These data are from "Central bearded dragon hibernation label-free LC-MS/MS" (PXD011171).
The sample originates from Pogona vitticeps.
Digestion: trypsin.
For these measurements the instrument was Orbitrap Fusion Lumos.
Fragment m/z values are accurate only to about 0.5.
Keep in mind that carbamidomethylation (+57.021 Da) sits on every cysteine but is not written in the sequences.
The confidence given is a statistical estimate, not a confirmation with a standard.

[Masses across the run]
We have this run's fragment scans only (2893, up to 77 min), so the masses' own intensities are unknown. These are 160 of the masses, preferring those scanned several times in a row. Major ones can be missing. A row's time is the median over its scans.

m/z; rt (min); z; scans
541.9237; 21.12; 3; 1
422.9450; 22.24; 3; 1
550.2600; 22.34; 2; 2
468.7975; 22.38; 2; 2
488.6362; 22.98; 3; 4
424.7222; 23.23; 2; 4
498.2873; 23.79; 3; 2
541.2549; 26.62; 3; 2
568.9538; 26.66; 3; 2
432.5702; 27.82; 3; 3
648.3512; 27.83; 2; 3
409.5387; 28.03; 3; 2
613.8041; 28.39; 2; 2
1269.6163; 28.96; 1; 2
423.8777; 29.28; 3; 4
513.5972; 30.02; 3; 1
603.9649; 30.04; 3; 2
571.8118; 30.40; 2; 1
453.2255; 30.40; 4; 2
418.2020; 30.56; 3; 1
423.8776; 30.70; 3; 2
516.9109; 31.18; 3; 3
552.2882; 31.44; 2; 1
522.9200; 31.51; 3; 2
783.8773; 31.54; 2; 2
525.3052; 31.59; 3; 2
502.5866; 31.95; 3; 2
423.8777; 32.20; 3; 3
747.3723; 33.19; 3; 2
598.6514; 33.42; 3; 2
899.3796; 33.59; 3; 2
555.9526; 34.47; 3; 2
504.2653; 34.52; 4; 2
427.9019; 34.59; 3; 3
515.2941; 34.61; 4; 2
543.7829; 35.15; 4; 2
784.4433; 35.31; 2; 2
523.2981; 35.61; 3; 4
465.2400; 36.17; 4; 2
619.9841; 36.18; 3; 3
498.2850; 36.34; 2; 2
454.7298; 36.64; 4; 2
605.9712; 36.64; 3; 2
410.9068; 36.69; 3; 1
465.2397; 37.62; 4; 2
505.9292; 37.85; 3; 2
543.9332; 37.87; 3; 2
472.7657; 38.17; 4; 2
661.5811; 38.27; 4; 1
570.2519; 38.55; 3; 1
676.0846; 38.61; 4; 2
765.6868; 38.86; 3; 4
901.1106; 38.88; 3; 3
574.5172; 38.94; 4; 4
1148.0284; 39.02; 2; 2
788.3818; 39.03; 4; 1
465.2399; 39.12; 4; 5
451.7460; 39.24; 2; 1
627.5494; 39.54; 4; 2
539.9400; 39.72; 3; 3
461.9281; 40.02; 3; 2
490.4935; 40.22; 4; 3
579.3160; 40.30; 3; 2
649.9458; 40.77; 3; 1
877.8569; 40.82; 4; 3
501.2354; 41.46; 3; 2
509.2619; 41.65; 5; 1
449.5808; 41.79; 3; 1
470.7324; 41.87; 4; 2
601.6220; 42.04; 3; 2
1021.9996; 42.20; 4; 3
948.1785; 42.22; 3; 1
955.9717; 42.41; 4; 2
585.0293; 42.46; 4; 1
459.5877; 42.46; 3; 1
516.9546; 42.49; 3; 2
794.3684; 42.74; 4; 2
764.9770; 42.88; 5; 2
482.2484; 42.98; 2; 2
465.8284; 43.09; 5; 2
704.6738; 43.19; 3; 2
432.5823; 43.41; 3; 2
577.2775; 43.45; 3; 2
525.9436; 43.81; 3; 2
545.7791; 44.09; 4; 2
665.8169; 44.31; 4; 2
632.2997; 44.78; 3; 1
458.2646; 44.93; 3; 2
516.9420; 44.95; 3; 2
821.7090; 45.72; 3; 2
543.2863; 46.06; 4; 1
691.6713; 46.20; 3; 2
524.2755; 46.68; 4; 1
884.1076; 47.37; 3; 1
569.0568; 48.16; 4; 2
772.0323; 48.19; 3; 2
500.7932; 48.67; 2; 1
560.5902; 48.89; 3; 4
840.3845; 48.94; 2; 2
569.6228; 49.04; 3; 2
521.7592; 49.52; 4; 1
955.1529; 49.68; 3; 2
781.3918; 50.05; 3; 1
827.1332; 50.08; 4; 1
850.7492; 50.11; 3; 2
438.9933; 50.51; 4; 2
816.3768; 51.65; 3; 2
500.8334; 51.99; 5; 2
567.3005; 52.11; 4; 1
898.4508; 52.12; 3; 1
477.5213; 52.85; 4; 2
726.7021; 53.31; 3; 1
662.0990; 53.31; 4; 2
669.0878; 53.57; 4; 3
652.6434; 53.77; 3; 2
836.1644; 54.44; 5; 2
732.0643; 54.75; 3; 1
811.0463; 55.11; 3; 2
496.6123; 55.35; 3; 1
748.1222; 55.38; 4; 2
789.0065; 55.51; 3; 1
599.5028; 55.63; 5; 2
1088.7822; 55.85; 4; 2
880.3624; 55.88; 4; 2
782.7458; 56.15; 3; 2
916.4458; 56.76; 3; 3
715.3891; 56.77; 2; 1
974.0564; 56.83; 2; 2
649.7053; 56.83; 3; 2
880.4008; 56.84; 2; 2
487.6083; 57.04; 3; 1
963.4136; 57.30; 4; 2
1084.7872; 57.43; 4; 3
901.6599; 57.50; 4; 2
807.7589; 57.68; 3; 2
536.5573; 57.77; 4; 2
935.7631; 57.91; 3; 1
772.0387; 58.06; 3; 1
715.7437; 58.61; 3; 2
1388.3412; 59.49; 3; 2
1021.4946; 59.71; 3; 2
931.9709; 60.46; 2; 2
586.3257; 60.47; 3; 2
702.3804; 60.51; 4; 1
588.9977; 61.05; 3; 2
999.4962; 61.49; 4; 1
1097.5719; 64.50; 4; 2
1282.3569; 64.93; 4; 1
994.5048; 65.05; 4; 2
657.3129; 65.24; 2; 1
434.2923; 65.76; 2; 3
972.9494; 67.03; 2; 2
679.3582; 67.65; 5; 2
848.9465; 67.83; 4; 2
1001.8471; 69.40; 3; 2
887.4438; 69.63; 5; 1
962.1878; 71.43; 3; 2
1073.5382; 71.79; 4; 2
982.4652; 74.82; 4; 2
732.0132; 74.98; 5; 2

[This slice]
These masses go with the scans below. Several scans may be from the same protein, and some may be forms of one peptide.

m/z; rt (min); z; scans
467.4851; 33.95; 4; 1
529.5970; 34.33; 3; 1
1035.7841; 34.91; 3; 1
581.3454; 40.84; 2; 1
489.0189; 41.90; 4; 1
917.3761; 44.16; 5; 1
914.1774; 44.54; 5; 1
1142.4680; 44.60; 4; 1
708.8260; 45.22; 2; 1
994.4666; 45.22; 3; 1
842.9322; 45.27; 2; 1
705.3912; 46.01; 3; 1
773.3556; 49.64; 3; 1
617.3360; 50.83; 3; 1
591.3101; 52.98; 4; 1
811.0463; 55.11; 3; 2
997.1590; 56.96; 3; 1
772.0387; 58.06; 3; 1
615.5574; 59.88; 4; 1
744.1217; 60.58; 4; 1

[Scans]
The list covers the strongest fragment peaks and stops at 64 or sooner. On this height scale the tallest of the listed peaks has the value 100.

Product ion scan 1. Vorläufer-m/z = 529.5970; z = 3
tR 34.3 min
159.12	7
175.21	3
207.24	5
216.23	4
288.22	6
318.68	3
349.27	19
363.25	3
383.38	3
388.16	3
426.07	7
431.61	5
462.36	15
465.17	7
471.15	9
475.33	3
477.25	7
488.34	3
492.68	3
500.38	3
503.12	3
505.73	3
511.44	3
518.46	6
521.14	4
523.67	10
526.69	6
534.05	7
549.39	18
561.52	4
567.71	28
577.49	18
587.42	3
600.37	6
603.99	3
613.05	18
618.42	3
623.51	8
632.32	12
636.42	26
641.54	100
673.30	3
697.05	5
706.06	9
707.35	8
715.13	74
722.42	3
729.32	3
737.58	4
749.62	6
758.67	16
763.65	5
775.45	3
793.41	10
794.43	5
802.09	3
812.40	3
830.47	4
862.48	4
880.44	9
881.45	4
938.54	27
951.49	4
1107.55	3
Top candidate: ASFGASKGSSASSISSR (prob. 99%)
From: Desmin (DES, A0A6J0THG0)
Ion assignments: 159.12 is b2+ | 175.21 is y1+ | 288.22 is b3-H2O+ | 318.68 is y6++ | 349.27 is y3+ | 363.25 is b4+ | 462.36 is y4+ | 523.67 is precursor-H2O+++ | 534.05 is y11++ | 549.39 is y5+ | 577.49 is y12++ | 613.05 is y13++ | 618.42 is y6-H2O+ | 632.32 is b7-NH3+ | 636.42 is y6+ | 641.54 is y14++ | 706.06 is y15-H2O++ | 715.13 is y15++ | 758.67 is y16++ | 775.45 is b9-H2O+ | 793.41 is b9+ | 862.48 is b10-H2O+ | 880.44 is b10+ | 938.54 is y10+ | 951.49 is b11+ | 1107.55 is b13-H2O+

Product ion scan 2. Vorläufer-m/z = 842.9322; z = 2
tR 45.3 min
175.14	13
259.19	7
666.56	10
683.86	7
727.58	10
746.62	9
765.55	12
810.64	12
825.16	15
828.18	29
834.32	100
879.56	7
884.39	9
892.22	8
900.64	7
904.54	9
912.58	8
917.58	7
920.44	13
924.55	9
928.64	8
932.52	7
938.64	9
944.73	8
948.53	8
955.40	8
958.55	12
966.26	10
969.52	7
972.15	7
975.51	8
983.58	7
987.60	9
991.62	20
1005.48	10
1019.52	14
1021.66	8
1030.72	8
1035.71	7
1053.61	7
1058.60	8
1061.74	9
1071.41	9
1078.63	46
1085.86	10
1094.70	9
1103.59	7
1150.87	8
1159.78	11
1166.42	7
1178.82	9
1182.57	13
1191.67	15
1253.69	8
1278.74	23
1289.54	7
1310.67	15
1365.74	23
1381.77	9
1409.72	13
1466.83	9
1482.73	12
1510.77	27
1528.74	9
Top candidate: GSSASSISSRVYQVTR (prob. 90%)
From: Desmin (DES, A0A6J0THG0)
Ion assignments: 175.14 is y1+ | 259.19 is y2-NH3+ | 666.56 is y5+ | 727.58 is y13++ | 765.55 is y6+ | 834.32 is precursor-H2O++ | 904.54 is y7-NH3+ | 920.44 is b10+ | 991.62 is y8-NH3+ or a11+ | 1019.52 is b11+ | 1078.63 is y9-NH3+ | 1182.57 is b12+ | 1191.67 is y10-NH3+ | 1278.74 is y11-NH3+ | 1310.67 is b13+ | 1365.74 is y12-NH3+ | 1381.77 is a14+ | 1409.72 is b14+ | 1482.73 is a15+ | 1510.77 is b15+

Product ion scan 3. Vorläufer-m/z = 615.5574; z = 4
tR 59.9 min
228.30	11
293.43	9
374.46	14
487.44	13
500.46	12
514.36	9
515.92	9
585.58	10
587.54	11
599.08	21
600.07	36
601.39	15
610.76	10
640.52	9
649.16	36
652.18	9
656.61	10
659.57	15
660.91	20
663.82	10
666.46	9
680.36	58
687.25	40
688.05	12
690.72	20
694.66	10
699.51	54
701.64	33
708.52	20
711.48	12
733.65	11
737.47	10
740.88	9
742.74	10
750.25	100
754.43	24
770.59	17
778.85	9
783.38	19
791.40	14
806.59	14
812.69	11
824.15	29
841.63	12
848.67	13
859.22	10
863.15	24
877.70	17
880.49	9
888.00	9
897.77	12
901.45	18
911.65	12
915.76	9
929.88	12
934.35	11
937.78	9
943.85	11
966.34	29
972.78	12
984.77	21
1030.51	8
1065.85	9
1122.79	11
Top candidate: AQYETIAAKNISEAEEWYKSK (prob. 99%)
From: Desmin (DES, A0A6J0THG0)
Ion assignments: 585.58 is y15+++ or y9++ | 701.64 is b13-H2O++ | 711.48 is y5+ | 742.74 is y12++ or b19+++ | 806.59 is y13++ | 877.70 is y15++ | 934.35 is y16++ | 984.77 is y17++

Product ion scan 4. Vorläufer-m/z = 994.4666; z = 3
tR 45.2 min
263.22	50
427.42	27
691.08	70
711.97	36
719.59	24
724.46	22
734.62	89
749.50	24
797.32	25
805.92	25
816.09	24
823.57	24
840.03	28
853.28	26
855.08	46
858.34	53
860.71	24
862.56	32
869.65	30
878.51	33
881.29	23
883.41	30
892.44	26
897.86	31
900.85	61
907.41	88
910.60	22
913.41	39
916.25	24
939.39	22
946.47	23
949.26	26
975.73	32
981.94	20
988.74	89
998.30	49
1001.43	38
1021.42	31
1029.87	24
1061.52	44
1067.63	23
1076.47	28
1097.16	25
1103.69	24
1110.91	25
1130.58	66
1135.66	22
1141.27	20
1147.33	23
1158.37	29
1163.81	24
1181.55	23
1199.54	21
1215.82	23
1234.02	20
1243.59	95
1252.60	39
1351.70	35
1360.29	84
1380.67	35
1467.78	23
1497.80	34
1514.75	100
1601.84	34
Top candidate: VVGSRDNGTDELHSPSATGDKPPQDSAPF (prob. 90%)
From: Tumor protein D54 isoform X9 (TPD52L2, A0A6J0V579)
Ion assignments: 263.22 is y2+ | 691.08 is b13++ | 734.62 is b14++ | 816.09 is b24+++ | 858.34 is y8+ | 907.41 is b27+++ | 988.74 is precursor-H2O+++ | 998.30 is b20++ | 1001.43 is b10+ | 1110.91 is b22++ | 1130.58 is b11+ | 1158.37 is y11+ | 1243.59 is b12+ | 1360.29 is b27++ | 1380.67 is b13+ | 1467.78 is b14+ | 1514.75 is y15+ | 1601.84 is y16+

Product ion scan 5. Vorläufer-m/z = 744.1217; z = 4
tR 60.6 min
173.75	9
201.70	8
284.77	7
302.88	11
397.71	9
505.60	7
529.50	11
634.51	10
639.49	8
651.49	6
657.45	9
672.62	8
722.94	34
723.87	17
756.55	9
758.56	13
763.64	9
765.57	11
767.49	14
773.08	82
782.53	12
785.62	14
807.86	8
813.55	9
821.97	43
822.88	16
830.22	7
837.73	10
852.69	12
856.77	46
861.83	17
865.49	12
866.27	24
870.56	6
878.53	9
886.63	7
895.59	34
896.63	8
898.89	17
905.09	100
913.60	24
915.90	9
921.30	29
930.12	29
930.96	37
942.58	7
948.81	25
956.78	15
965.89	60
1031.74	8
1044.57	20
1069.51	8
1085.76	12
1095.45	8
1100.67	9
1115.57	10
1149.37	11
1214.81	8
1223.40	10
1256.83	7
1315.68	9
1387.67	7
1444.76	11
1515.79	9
Top candidate: TVTIKTIETRDGEVVSEAMQQQHEML (prob. 99%)
From: Desmin (DES, A0A6J0THG0)
Ion assignments: 529.50 is y4+ | 639.49 is y5-H2O+ | 657.45 is y5+ | 722.94 is b13++ | 756.55 is y13-H2O++ | 763.64 is b14-H2O++ | 765.57 is y13++ | 767.49 is y6-H2O+ or b21-H2O+++ | 785.62 is y6+ | 821.97 is b15++ | 830.22 is y14++ | 856.77 is b16-H2O++ | 861.83 is b23+++ | 865.49 is b16++ | 886.63 is b8+ | 895.59 is y7-H2O+ | 896.63 is y7-H2O+ isotope | 913.60 is y7+ | 915.90 is y16++ | 921.30 is b17-H2O++ | 930.12 is b17++ | 956.78 is b18-H2O++ | 965.89 is b18++ | 1044.57 is y8+ | 1095.45 is b20++ | 1115.57 is y9+ | 1223.40 is b22++ | 1315.68 is b12+ | 1387.67 is y24++ | 1444.76 is b13+

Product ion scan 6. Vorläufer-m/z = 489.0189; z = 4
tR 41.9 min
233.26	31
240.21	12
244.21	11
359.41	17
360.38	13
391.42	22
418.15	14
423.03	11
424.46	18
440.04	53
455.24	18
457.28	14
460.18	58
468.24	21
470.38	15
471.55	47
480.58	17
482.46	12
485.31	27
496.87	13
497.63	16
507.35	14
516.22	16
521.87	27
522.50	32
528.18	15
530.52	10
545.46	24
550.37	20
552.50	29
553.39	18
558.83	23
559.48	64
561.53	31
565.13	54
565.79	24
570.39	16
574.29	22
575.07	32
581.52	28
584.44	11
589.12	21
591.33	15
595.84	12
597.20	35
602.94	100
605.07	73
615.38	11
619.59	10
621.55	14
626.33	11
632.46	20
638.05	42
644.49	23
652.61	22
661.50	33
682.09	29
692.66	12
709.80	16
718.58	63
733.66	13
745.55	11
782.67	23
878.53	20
Top candidate: FLEKNLSENPHVKLER (prob. 99%)
From: Thiol S-methyltransferase TMT1A-like (LOC110074168, A0A6J0STR3)
Ion assignments: 233.26 is a2+ | 440.04 is y7++ | 496.87 is y8++ | 545.46 is y4+ | 561.53 is y9++ | 565.13 is y14+++ | 602.94 is y15+++ | 605.07 is y10++ | 632.46 is b5+ | 644.49 is y5+ | 661.50 is y11++ | 718.58 is y12++ | 745.55 is b6+ | 782.67 is y13++ | 878.53 is y7+

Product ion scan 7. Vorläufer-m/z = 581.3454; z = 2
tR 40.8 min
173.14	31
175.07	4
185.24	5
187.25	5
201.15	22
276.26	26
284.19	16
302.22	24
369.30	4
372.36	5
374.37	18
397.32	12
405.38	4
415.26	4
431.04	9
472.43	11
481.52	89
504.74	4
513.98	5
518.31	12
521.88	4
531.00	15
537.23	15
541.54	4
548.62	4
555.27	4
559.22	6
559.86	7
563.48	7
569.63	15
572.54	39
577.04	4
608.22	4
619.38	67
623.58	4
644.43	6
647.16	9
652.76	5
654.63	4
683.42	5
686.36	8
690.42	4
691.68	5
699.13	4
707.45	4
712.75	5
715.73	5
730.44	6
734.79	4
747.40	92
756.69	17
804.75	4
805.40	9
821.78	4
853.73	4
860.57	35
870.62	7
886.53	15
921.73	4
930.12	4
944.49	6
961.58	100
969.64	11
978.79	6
Top candidate: TVTIKTIETR (prob. 99%)
From: Desmin (DES, A0A6J0THG0)
Ion assignments: 173.14 is a2+ | 175.07 is y1+ | 201.15 is b2+ | 276.26 is y2+ | 284.19 is b3-H2O+ | 302.22 is b3+ | 374.37 is y6++ | 397.32 is b4-H2O+ | 405.38 is y3+ | 415.26 is b4+ | 431.04 is y7++ | 472.43 is y8-H2O++ | 481.52 is y8++ | 518.31 is y4+ | 531.00 is y9++ | 572.54 is precursor-H2O++ | 619.38 is y5+ | 644.43 is b6+ | 730.44 is y6-NH3+ | 747.40 is y6+ | 860.57 is y7+ | 886.53 is b8+ | 944.49 is y8-NH3+ | 961.58 is y8+ | 969.64 is b9-H2O+

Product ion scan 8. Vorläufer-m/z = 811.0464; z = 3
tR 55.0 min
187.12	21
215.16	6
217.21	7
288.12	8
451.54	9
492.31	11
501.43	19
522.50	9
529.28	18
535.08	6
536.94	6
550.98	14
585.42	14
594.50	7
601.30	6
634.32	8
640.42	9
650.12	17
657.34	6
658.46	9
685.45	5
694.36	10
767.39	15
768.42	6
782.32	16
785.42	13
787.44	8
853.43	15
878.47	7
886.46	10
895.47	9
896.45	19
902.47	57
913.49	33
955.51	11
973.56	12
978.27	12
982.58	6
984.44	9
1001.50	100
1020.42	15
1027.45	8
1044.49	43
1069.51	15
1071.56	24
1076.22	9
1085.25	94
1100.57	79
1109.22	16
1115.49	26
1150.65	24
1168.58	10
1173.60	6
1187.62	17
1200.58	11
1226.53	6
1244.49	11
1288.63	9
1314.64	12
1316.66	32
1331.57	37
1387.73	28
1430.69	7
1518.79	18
Against scan 5, this peptide measures about 542.34 Da lighter. The peaks in common include scan 5's y4+, y5+, y6+, y7+, y8+ and y9+. Moved by the same mass, divided by the ion's charge: scan 5's b13+ to 902.47 (b8+ here), b15++ to 550.98 (b10++ here), b16++ to 594.50 (b11++ here), b18++ to 694.36 (b13++ here).
Top candidate: TIETRDGEVVSEAMQQQHEML (prob. 99%)
From: Desmin (DES, A0A6J0THG0)
Ion assignments: 187.12 is a2+ | 215.16 is b2+ | 501.43 is b9++ | 529.28 is y4+ | 550.98 is b10++ | 585.42 is b11-H2O++ | 594.50 is b11++ | 601.30 is b5+ | 657.34 is y5+ | 685.45 is b13-H2O++ | 694.36 is b13++ | 767.39 is y6-H2O+ or b20+++ | 785.42 is y6+ | 895.47 is y7-H2O+ | 896.45 is y7-NH3+ | 902.47 is b8+ | 913.49 is y7+ | 973.56 is a9+ | 984.44 is b9-NH3+ | 1001.50 is b9+ | 1020.42 is b18++ | 1027.45 is y8-NH3+ | 1044.49 is y8+ | 1076.22 is b19-H2O++ | 1085.25 is b19++ | 1100.57 is b10+ | 1109.22 is y19++ | 1115.49 is y9+ | 1150.65 is b20++ | 1187.62 is b11+ | 1226.53 is y10-H2O+ | 1244.49 is y10+ | 1316.66 is b12+ | 1331.57 is y11+ | 1387.73 is b13+ | 1430.69 is y12+ | 1518.79 is b14+

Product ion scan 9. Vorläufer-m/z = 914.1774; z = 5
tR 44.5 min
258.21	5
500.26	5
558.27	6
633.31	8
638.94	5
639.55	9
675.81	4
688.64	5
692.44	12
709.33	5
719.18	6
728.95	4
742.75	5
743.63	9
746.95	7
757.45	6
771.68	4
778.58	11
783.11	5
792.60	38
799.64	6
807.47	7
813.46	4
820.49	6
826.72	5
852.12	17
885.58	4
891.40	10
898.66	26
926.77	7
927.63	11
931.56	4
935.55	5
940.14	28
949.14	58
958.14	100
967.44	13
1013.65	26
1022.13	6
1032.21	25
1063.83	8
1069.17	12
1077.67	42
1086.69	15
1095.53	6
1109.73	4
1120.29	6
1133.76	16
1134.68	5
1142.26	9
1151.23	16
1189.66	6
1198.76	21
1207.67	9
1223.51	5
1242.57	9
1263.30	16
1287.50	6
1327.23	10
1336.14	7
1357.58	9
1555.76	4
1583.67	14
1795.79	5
Top candidate: MCHESLGHRESCVPDTPCLEEQPDCGKDFQCDSGQCIK (prob. 99%)
From: Complement component C9 (C9, A0ABM5FU52)
Ion assignments: 558.27 is b4+ | 692.44 is y6+ | 742.75 is b12++ | 743.63 is y12++ | 792.60 is b13++ | 807.47 is y7+ | 852.12 is y14++ | 891.40 is y22+++ | 898.66 is b15++ | 940.14 is b16-H2O++ | 949.14 is b16++ | 958.14 is y16++ | 967.44 is y8+ | 1077.67 is b18++ | 1086.69 is y18++ | 1095.53 is y9+ | 1133.76 is b19++ | 1142.26 is y19-H2O++ | 1151.23 is y19++ | 1189.66 is b20-H2O++ | 1198.76 is b20++ or y20-H2O++ | 1207.67 is y20++ | 1242.57 is y10+ | 1263.30 is b21++ | 1287.50 is y21++ | 1327.23 is b22++ or y22-H2O++ | 1336.14 is y22++ | 1357.58 is y11+ | 1555.76 is a13+ | 1583.67 is b13+ | 1795.79 is b15+

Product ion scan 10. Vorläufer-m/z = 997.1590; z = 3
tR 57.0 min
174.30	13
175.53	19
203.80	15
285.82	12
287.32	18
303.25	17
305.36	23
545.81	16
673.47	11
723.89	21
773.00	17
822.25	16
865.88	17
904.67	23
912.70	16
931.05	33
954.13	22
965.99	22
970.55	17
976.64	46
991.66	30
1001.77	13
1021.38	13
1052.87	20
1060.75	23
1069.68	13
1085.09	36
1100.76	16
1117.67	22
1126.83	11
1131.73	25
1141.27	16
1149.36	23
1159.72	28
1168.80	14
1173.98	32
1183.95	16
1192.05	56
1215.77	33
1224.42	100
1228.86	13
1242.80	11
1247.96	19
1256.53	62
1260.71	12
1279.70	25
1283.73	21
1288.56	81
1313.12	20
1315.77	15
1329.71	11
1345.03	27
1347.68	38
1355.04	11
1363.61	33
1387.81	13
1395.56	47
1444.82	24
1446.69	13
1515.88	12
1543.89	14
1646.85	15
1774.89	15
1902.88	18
Relative to scan 5, this peptide measures about 16.00 Da heavier. The peaks in common include scan 5's b12+, b15++, b16++ and b18++. Shifted by that mass, divided by the ion's charge: that scan's y5+ to 673.47, y8+ to 1060.75, y9+ to 1131.73, y24++ to 1395.56.
Top candidate: TVTIKTIETRDGEVVSEAMQQQHEM[+15.9949]L (prob. 90%); else TVTIKTIETRDGEVVSEAM[+15.9949]QQQHEML (prob. 5%)
From: Desmin (DES, A0A6J0THG0)
Ion assignments, assuming the first: 673.47 is y5+ | 723.89 is y12++ | 822.25 is b15++ | 865.88 is b16++ | 904.67 is b24+++ | 965.99 is b18++ | 1052.87 is y18++ | 1060.75 is y8+ | 1126.83 is b10-NH3+ | 1131.73 is y9+ | 1173.98 is y20++ | 1224.42 is y21++ | 1242.80 is y10-H2O+ | 1260.71 is y10+ | 1288.56 is y22++ | 1315.77 is b12+ | 1329.71 is y11-H2O+ | 1345.03 is y23++ | 1347.68 is y11+ | 1395.56 is y24++ | 1444.82 is b13+ or y25++ | 1446.69 is y12+ | 1543.89 is b14+

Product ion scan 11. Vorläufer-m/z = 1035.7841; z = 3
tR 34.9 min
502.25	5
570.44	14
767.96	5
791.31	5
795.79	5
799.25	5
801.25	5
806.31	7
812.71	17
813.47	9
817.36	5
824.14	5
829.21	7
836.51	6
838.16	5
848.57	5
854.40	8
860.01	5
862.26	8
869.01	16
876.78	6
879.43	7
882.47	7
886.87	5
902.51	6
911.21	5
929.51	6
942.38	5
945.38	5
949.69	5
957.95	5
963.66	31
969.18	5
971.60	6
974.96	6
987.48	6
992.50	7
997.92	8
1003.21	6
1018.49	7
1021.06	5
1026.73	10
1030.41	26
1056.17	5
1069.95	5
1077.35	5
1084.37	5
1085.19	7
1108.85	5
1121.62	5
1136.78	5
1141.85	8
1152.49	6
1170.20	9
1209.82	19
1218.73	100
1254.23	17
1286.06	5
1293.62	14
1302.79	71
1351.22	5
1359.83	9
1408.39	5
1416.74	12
Top candidate: LCNNPAPGNGGKPCAGANSEPGYCSDRER (prob. 90%)
From: Complement component C9 (C9, A0ABM5FU52)
Ion assignments: 502.25 is b4+ | 570.44 is y9++ | 806.31 is b8-H2O+ | 812.71 is y23+++ | 869.01 is y25+++ | 963.66 is y17++ | 1056.17 is y19++ | 1170.20 is y22++ | 1209.82 is y23-H2O++ or y23-NH3++ | 1218.73 is y23++ | 1254.23 is y24++ | 1293.62 is y25-H2O++ | 1302.79 is y25++ | 1359.83 is y26++ | 1416.74 is y27++

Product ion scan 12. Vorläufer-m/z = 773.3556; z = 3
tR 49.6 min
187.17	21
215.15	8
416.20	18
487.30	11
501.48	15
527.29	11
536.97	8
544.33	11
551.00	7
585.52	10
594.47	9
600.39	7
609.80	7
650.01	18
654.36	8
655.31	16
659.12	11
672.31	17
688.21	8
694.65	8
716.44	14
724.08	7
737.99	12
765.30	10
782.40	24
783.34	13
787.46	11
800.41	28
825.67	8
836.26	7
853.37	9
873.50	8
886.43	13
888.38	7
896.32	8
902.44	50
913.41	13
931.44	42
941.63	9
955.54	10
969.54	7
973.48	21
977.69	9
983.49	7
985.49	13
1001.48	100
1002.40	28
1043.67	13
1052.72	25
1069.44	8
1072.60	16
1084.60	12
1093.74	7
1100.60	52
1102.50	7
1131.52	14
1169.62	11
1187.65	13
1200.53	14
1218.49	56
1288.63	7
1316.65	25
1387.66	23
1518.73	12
Against scan 8, the neutral mass is about 113.07 Da lighter. Recurring here: that scan's b10+, b10++, b11+, b11++, b12+, b13+, b13++ and b14+. Shifted by that mass: that scan's y4+ to 416.20 (y3+ here), y5+ to 544.33 (y4+ here), y6+ to 672.31 (y5+ here), y7+ to 800.41 (y6+ here), y8+ to 931.44 (y7+ here).
Top candidate: TIETRDGEVVSEAMQQQHEM (prob. 90%)
From: Desmin (DES, A0A6J0THG0)
Ion assignments: 187.17 is a2+ | 215.15 is b2+ | 416.20 is y3+ | 501.48 is b9++ | 527.29 is y4-NH3+ | 544.33 is y4+ | 551.00 is b10++ | 585.52 is b11-H2O++ | 594.47 is b11++ | 609.80 is y10++ | 650.01 is b12-H2O++ | 654.36 is y5-H2O+ | 655.31 is y5-NH3+ | 672.31 is y5+ | 694.65 is b13++ | 716.44 is b6+ | 782.40 is y6-H2O+ | 800.41 is y6+ | 888.38 is b16++ | 902.44 is b8+ | 913.41 is y7-H2O+ | 931.44 is y7+ | 973.48 is a9+ | 983.49 is b9-H2O+ | 985.49 is y8-NH3+ | 1001.48 is b9+ | 1002.40 is y8+ | 1043.67 is y18-H2O++ | 1052.72 is y18++ | 1100.60 is b10+ | 1131.52 is y9+ | 1169.62 is b11-H2O+ | 1187.65 is b11+ | 1200.53 is y10-H2O+ | 1218.49 is y10+ | 1288.63 is a12+ | 1316.65 is b12+ | 1387.66 is b13+ | 1518.73 is b14+

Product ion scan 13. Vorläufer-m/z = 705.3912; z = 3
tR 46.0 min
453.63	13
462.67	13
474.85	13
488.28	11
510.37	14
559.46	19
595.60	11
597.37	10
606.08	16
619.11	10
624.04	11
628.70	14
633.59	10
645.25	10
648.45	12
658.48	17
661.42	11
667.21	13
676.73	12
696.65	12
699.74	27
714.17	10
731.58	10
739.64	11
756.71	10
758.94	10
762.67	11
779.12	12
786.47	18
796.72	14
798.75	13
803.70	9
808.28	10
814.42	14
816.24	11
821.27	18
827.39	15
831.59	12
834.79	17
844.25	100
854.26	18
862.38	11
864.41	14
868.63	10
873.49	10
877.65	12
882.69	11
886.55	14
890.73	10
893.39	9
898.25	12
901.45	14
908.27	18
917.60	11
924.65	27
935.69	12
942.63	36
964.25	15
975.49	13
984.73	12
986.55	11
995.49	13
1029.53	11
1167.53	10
Top candidate: DALKPQFKAEAEKVAGANVK (prob. 99%)
From: ATP synthase subunit epsilon, mitochondrial (ATP5F1E, A0A6J0UIW2)
Ion assignments: 488.28 is y5+ | 559.46 is y6+ | 658.48 is y7+ | 699.74 is precursor-H2O+++ | 731.58 is y14++ | 786.47 is y8+ | 844.25 is y16++ | 908.27 is y17++ | 984.73 is b19++ | 986.55 is y10+

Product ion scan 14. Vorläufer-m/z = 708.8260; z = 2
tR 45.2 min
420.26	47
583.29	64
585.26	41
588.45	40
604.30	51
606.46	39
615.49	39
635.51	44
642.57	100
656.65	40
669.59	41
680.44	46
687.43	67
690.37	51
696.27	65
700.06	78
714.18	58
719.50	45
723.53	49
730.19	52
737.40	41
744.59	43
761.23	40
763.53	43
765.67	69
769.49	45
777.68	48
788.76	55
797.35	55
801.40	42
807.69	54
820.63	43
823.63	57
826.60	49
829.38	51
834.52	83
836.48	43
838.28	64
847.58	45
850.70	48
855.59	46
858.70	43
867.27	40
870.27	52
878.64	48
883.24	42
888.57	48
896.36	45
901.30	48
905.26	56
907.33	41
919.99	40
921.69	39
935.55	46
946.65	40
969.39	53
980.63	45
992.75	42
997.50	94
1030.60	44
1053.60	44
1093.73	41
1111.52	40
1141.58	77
Top candidate: FKKLADMYGGGDD (prob. 99%)
From: Cadherin-2 (CDH2, A0A6J0UV58)
Ion assignments: 420.26 is y5+ | 583.29 is y6+ | 588.45 is b5+ | 635.51 is y12++ | 700.06 is precursor-H2O++ | 714.18 is y7+ | 829.38 is y8+ | 834.52 is b7+ | 997.50 is b8+ | 1141.58 is y11+

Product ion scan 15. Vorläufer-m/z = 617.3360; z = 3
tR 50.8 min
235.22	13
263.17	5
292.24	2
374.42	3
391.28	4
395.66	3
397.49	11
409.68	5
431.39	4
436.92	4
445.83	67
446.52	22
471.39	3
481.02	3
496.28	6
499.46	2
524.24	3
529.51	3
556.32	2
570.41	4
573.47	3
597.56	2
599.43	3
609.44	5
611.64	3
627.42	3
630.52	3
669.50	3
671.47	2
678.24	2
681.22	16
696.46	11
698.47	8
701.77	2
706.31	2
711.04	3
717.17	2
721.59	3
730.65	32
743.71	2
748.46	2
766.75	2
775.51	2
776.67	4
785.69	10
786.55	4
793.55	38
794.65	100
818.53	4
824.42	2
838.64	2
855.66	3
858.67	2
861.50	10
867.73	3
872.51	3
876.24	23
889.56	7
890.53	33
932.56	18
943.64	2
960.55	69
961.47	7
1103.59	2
Top candidate: VYQVTRAAAPPSLSSFR (prob. 99%)
From: Desmin (DES, A0A6J0THG0)
Ion assignments: 235.22 is a2+ | 263.17 is b2+ | 397.49 is y7++ | 496.28 is y4+ | 529.51 is b10++ | 573.47 is b5-H2O+ | 609.44 is y5+ | 630.52 is y12++ | 681.22 is y13++ | 696.46 is y6+ | 730.65 is y14++ | 775.51 is y7-H2O+ | 785.69 is y15-H2O++ | 793.55 is y7+ | 794.65 is y15++ | 818.53 is b7+ | 876.24 is y16++ | 889.56 is b8+ | 890.53 is y8+ | 932.56 is a9+ | 960.55 is b9+ | 1103.59 is y11+

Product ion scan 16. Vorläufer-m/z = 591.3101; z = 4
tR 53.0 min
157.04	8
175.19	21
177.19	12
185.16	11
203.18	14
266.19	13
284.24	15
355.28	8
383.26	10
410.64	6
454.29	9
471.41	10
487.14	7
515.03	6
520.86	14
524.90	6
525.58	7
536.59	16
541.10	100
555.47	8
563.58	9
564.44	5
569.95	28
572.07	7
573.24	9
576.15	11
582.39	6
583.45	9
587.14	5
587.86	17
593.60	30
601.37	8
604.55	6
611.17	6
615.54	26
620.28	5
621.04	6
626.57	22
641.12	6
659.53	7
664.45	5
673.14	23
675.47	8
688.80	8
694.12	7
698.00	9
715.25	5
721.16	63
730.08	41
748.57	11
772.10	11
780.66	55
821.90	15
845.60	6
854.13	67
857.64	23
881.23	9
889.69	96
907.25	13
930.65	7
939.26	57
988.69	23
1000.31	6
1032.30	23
Top candidate: TTPSVVAFTNDGERLVGM[+15.9949]PAKR (prob. 99%)
From: Stress-70 protein, mitochondrial (HSPA9, A0A6J0TP95)
Ion assignments: 157.04 is y1-H2O+ | 175.19 is y1+ | 185.16 is b2-H2O+ | 203.18 is b2+ | 454.29 is y4-NH3+ | 471.41 is y4+ | 487.14 is y13+++ | 520.86 is y14+++ | 569.95 is y15+++ | 593.60 is y16+++ | 601.37 is y5-NH3+ | 615.54 is y11++ | 626.57 is y17+++ | 659.53 is y18+++ | 673.14 is y12++ | 675.47 is y6+ | 721.16 is y20+++ or y13-H2O++ | 730.08 is y13++ | 780.66 is y14++ | 854.13 is y15++ | 889.69 is y16++ | 939.26 is y17++ | 988.69 is y18++ | 1032.30 is y19++

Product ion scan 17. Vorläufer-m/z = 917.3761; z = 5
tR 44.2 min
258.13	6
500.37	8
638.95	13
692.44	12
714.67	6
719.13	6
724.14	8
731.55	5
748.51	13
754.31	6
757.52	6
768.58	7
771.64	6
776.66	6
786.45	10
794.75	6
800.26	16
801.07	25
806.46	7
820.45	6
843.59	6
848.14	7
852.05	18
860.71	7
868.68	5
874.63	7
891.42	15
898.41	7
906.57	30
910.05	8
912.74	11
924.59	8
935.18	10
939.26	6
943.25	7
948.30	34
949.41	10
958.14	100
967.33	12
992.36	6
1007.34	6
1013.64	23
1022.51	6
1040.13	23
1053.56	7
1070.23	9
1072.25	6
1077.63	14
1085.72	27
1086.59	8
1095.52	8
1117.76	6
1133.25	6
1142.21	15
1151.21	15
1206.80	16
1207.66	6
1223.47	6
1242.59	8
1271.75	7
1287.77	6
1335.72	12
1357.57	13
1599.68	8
Relative to scan 9, this peptide measures about 15.99 Da heavier. Shared peaks include scan 9's y9+, y10+, y11+, y14++, y16++, y19++, y21++ and y22+++. Moved by the same mass, divided by the ion's charge: scan 9's b13+ to 1599.68, b13++ to 800.26, b15++ to 906.57, b18++ to 1085.72.
Top candidate: M[+15.9949]CHESLGHRESCVPDTPCLEEQPDCGKDFQCDSGQCIK (prob. 90%)
From: Complement component C9 (C9, A0ABM5FU52)
Ion assignments: 692.44 is y6+ | 800.26 is b13++ | 852.05 is y14++ | 891.42 is y22+++ | 906.57 is b15++ | 958.14 is y16++ | 967.33 is y8+ | 1085.72 is b18++ | 1095.52 is y9+ | 1142.21 is b19++ or y19-H2O++ | 1151.21 is y19++ | 1206.80 is b20++ | 1242.59 is y10+ | 1287.77 is y21++ | 1357.57 is y11+ | 1599.68 is b13+

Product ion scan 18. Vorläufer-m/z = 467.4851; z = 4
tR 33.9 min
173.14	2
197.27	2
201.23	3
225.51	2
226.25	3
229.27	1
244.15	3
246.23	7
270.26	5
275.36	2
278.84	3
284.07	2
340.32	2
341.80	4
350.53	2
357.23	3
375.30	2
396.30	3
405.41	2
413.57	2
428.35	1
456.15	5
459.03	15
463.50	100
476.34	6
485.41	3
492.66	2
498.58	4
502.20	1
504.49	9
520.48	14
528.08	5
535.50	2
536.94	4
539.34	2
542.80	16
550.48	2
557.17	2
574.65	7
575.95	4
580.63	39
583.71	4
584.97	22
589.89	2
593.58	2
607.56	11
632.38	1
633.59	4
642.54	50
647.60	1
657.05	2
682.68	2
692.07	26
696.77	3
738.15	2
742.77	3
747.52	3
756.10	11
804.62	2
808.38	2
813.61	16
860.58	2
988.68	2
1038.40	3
Top candidate: unassigned

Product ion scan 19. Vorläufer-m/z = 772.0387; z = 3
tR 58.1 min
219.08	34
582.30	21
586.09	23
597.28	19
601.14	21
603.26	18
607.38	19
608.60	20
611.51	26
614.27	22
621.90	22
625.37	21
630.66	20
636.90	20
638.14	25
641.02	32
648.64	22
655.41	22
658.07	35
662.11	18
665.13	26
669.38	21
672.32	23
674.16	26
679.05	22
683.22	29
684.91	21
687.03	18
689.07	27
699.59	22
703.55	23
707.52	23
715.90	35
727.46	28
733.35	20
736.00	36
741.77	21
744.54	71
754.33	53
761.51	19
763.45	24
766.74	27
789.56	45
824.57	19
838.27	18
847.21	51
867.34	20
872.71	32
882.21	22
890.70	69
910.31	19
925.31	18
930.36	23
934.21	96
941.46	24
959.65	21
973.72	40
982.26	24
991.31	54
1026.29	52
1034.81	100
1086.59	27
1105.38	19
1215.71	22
Top candidate: DMSNSSDFSQELTKPLVYPR (prob. 99%)
From: Microtubule-associated protein 1S (MAP1S, A0ABM5ELQ9)
Ion assignments: 219.08 is a2+ | 608.60 is y10++ | 715.90 is y12++ | 727.46 is y6-NH3+ | 744.54 is y6+ | 789.56 is y13++ | 847.21 is y14++ | 867.34 is b8-NH3+ | 872.71 is y7+ | 890.70 is y15++ | 934.21 is y16++ | 973.72 is y8+ | 991.31 is y17++ | 1034.81 is y18++ | 1086.59 is y9+ | 1215.71 is y10+

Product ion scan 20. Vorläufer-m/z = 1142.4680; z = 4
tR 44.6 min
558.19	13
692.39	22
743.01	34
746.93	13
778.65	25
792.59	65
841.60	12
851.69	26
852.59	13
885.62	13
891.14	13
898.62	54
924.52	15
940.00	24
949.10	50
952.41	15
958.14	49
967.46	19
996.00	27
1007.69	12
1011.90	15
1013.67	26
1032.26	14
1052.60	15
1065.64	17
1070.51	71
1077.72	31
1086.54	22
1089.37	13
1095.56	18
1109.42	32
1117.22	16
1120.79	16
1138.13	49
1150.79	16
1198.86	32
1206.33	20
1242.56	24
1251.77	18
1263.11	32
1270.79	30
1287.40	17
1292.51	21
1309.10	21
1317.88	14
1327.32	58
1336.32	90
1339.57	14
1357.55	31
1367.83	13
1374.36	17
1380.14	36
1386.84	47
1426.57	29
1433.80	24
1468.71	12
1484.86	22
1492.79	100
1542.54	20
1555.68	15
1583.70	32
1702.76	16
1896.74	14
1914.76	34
The same neutral mass as scan 9, in a different charge state and at about the same time. The peaks in common include that scan's y10+, y11+, y16++, y18++, y19++, y21++, y22++ and y22+++.
Top candidate: MCHESLGHRESCVPDTPCLEEQPDCGKDFQCDSGQCIK (prob. 99%)
From: Complement component C9 (C9, A0ABM5FU52)
Ion assignments: 558.19 is b4+ | 692.39 is y6+ | 743.01 is b12++ | 792.59 is b13++ | 891.14 is y22+++ | 898.62 is b15++ | 949.10 is b16++ | 952.41 is b8+ | 958.14 is y16++ | 967.46 is y8+ | 1077.72 is b18++ | 1086.54 is y18++ | 1095.56 is y9+ | 1109.42 is b28+++ | 1138.13 is precursor-H2O++++ | 1150.79 is y19++ | 1198.86 is b20++ | 1242.56 is y10+ | 1251.77 is y31+++ | 1263.11 is b21++ | 1270.79 is y32+++ | 1287.40 is y21++ | 1327.32 is b22++ | 1336.32 is y22++ | 1339.57 is y11-H2O+ | 1357.55 is y11+ | 1386.84 is y23++ | 1492.79 is y25++ | 1542.54 is y13+ or y26++ | 1555.68 is a13+ | 1583.70 is b13+ | 1702.76 is y14+ | 1914.76 is y16+

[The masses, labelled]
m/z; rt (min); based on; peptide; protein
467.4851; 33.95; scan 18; unknown; -
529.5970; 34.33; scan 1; ASFGASKGSSASSISSR; DES
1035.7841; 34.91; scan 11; LCNNPAPGNGGKPCAGANSEPGYCSDRER; Complement component C9 (A0ABM5FU52)
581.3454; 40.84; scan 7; TVTIKTIETR; DES
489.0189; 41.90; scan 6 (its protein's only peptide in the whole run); FLEKNLSENPHVKLER; Thiol S-methyltransferase TMT1A-like (A0A6J0STR3) (rests on one peptide)
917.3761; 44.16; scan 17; M[+15.9949]CHESLGHRESCVPDTPCLEEQPDCGKDFQCDSGQCIK; Complement component C9 (A0ABM5FU52)
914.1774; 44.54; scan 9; MCHESLGHRESCVPDTPCLEEQPDCGKDFQCDSGQCIK; Complement component C9 (A0ABM5FU52)
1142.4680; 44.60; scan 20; MCHESLGHRESCVPDTPCLEEQPDCGKDFQCDSGQCIK; Complement component C9 (A0ABM5FU52)
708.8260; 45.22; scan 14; FKKLADMYGGGDD; CDH2
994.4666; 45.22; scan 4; VVGSRDNGTDELHSPSATGDKPPQDSAPF; TPD52L2
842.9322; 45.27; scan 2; GSSASSISSRVYQVTR; DES
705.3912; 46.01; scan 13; DALKPQFKAEAEKVAGANVK; ATP5F1E
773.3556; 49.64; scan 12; TIETRDGEVVSEAMQQQHEM; DES
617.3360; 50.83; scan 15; VYQVTRAAAPPSLSSFR; DES
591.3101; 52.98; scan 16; TTPSVVAFTNDGERLVGM[+15.9949]PAKR; HSPA9
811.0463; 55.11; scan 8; TIETRDGEVVSEAMQQQHEML; DES
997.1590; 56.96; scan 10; TVTIKTIETRDGEVVSEAMQQQHEM[+15.9949]L (site uncertain); DES
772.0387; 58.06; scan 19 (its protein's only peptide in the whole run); DMSNSSDFSQELTKPLVYPR; MAP1S (rests on one peptide)
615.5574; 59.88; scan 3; AQYETIAAKNISEAEEWYKSK; DES
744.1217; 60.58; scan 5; TVTIKTIETRDGEVVSEAMQQQHEML; DES

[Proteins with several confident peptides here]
- Scans 1, 2, 3, 5, 7, 8, 10, 12 and 15: 8 peptides of Desmin (DES, A0A6J0THG0). These scans cover residues 30-63, 271-291 and 437-462 of its 462 residues.
- Scans 9, 11, 17 and 20: 2 peptides of Complement component C9 (C9, A0ABM5FU52). These scans cover residues 94-131 and 592-620 of its 620 residues.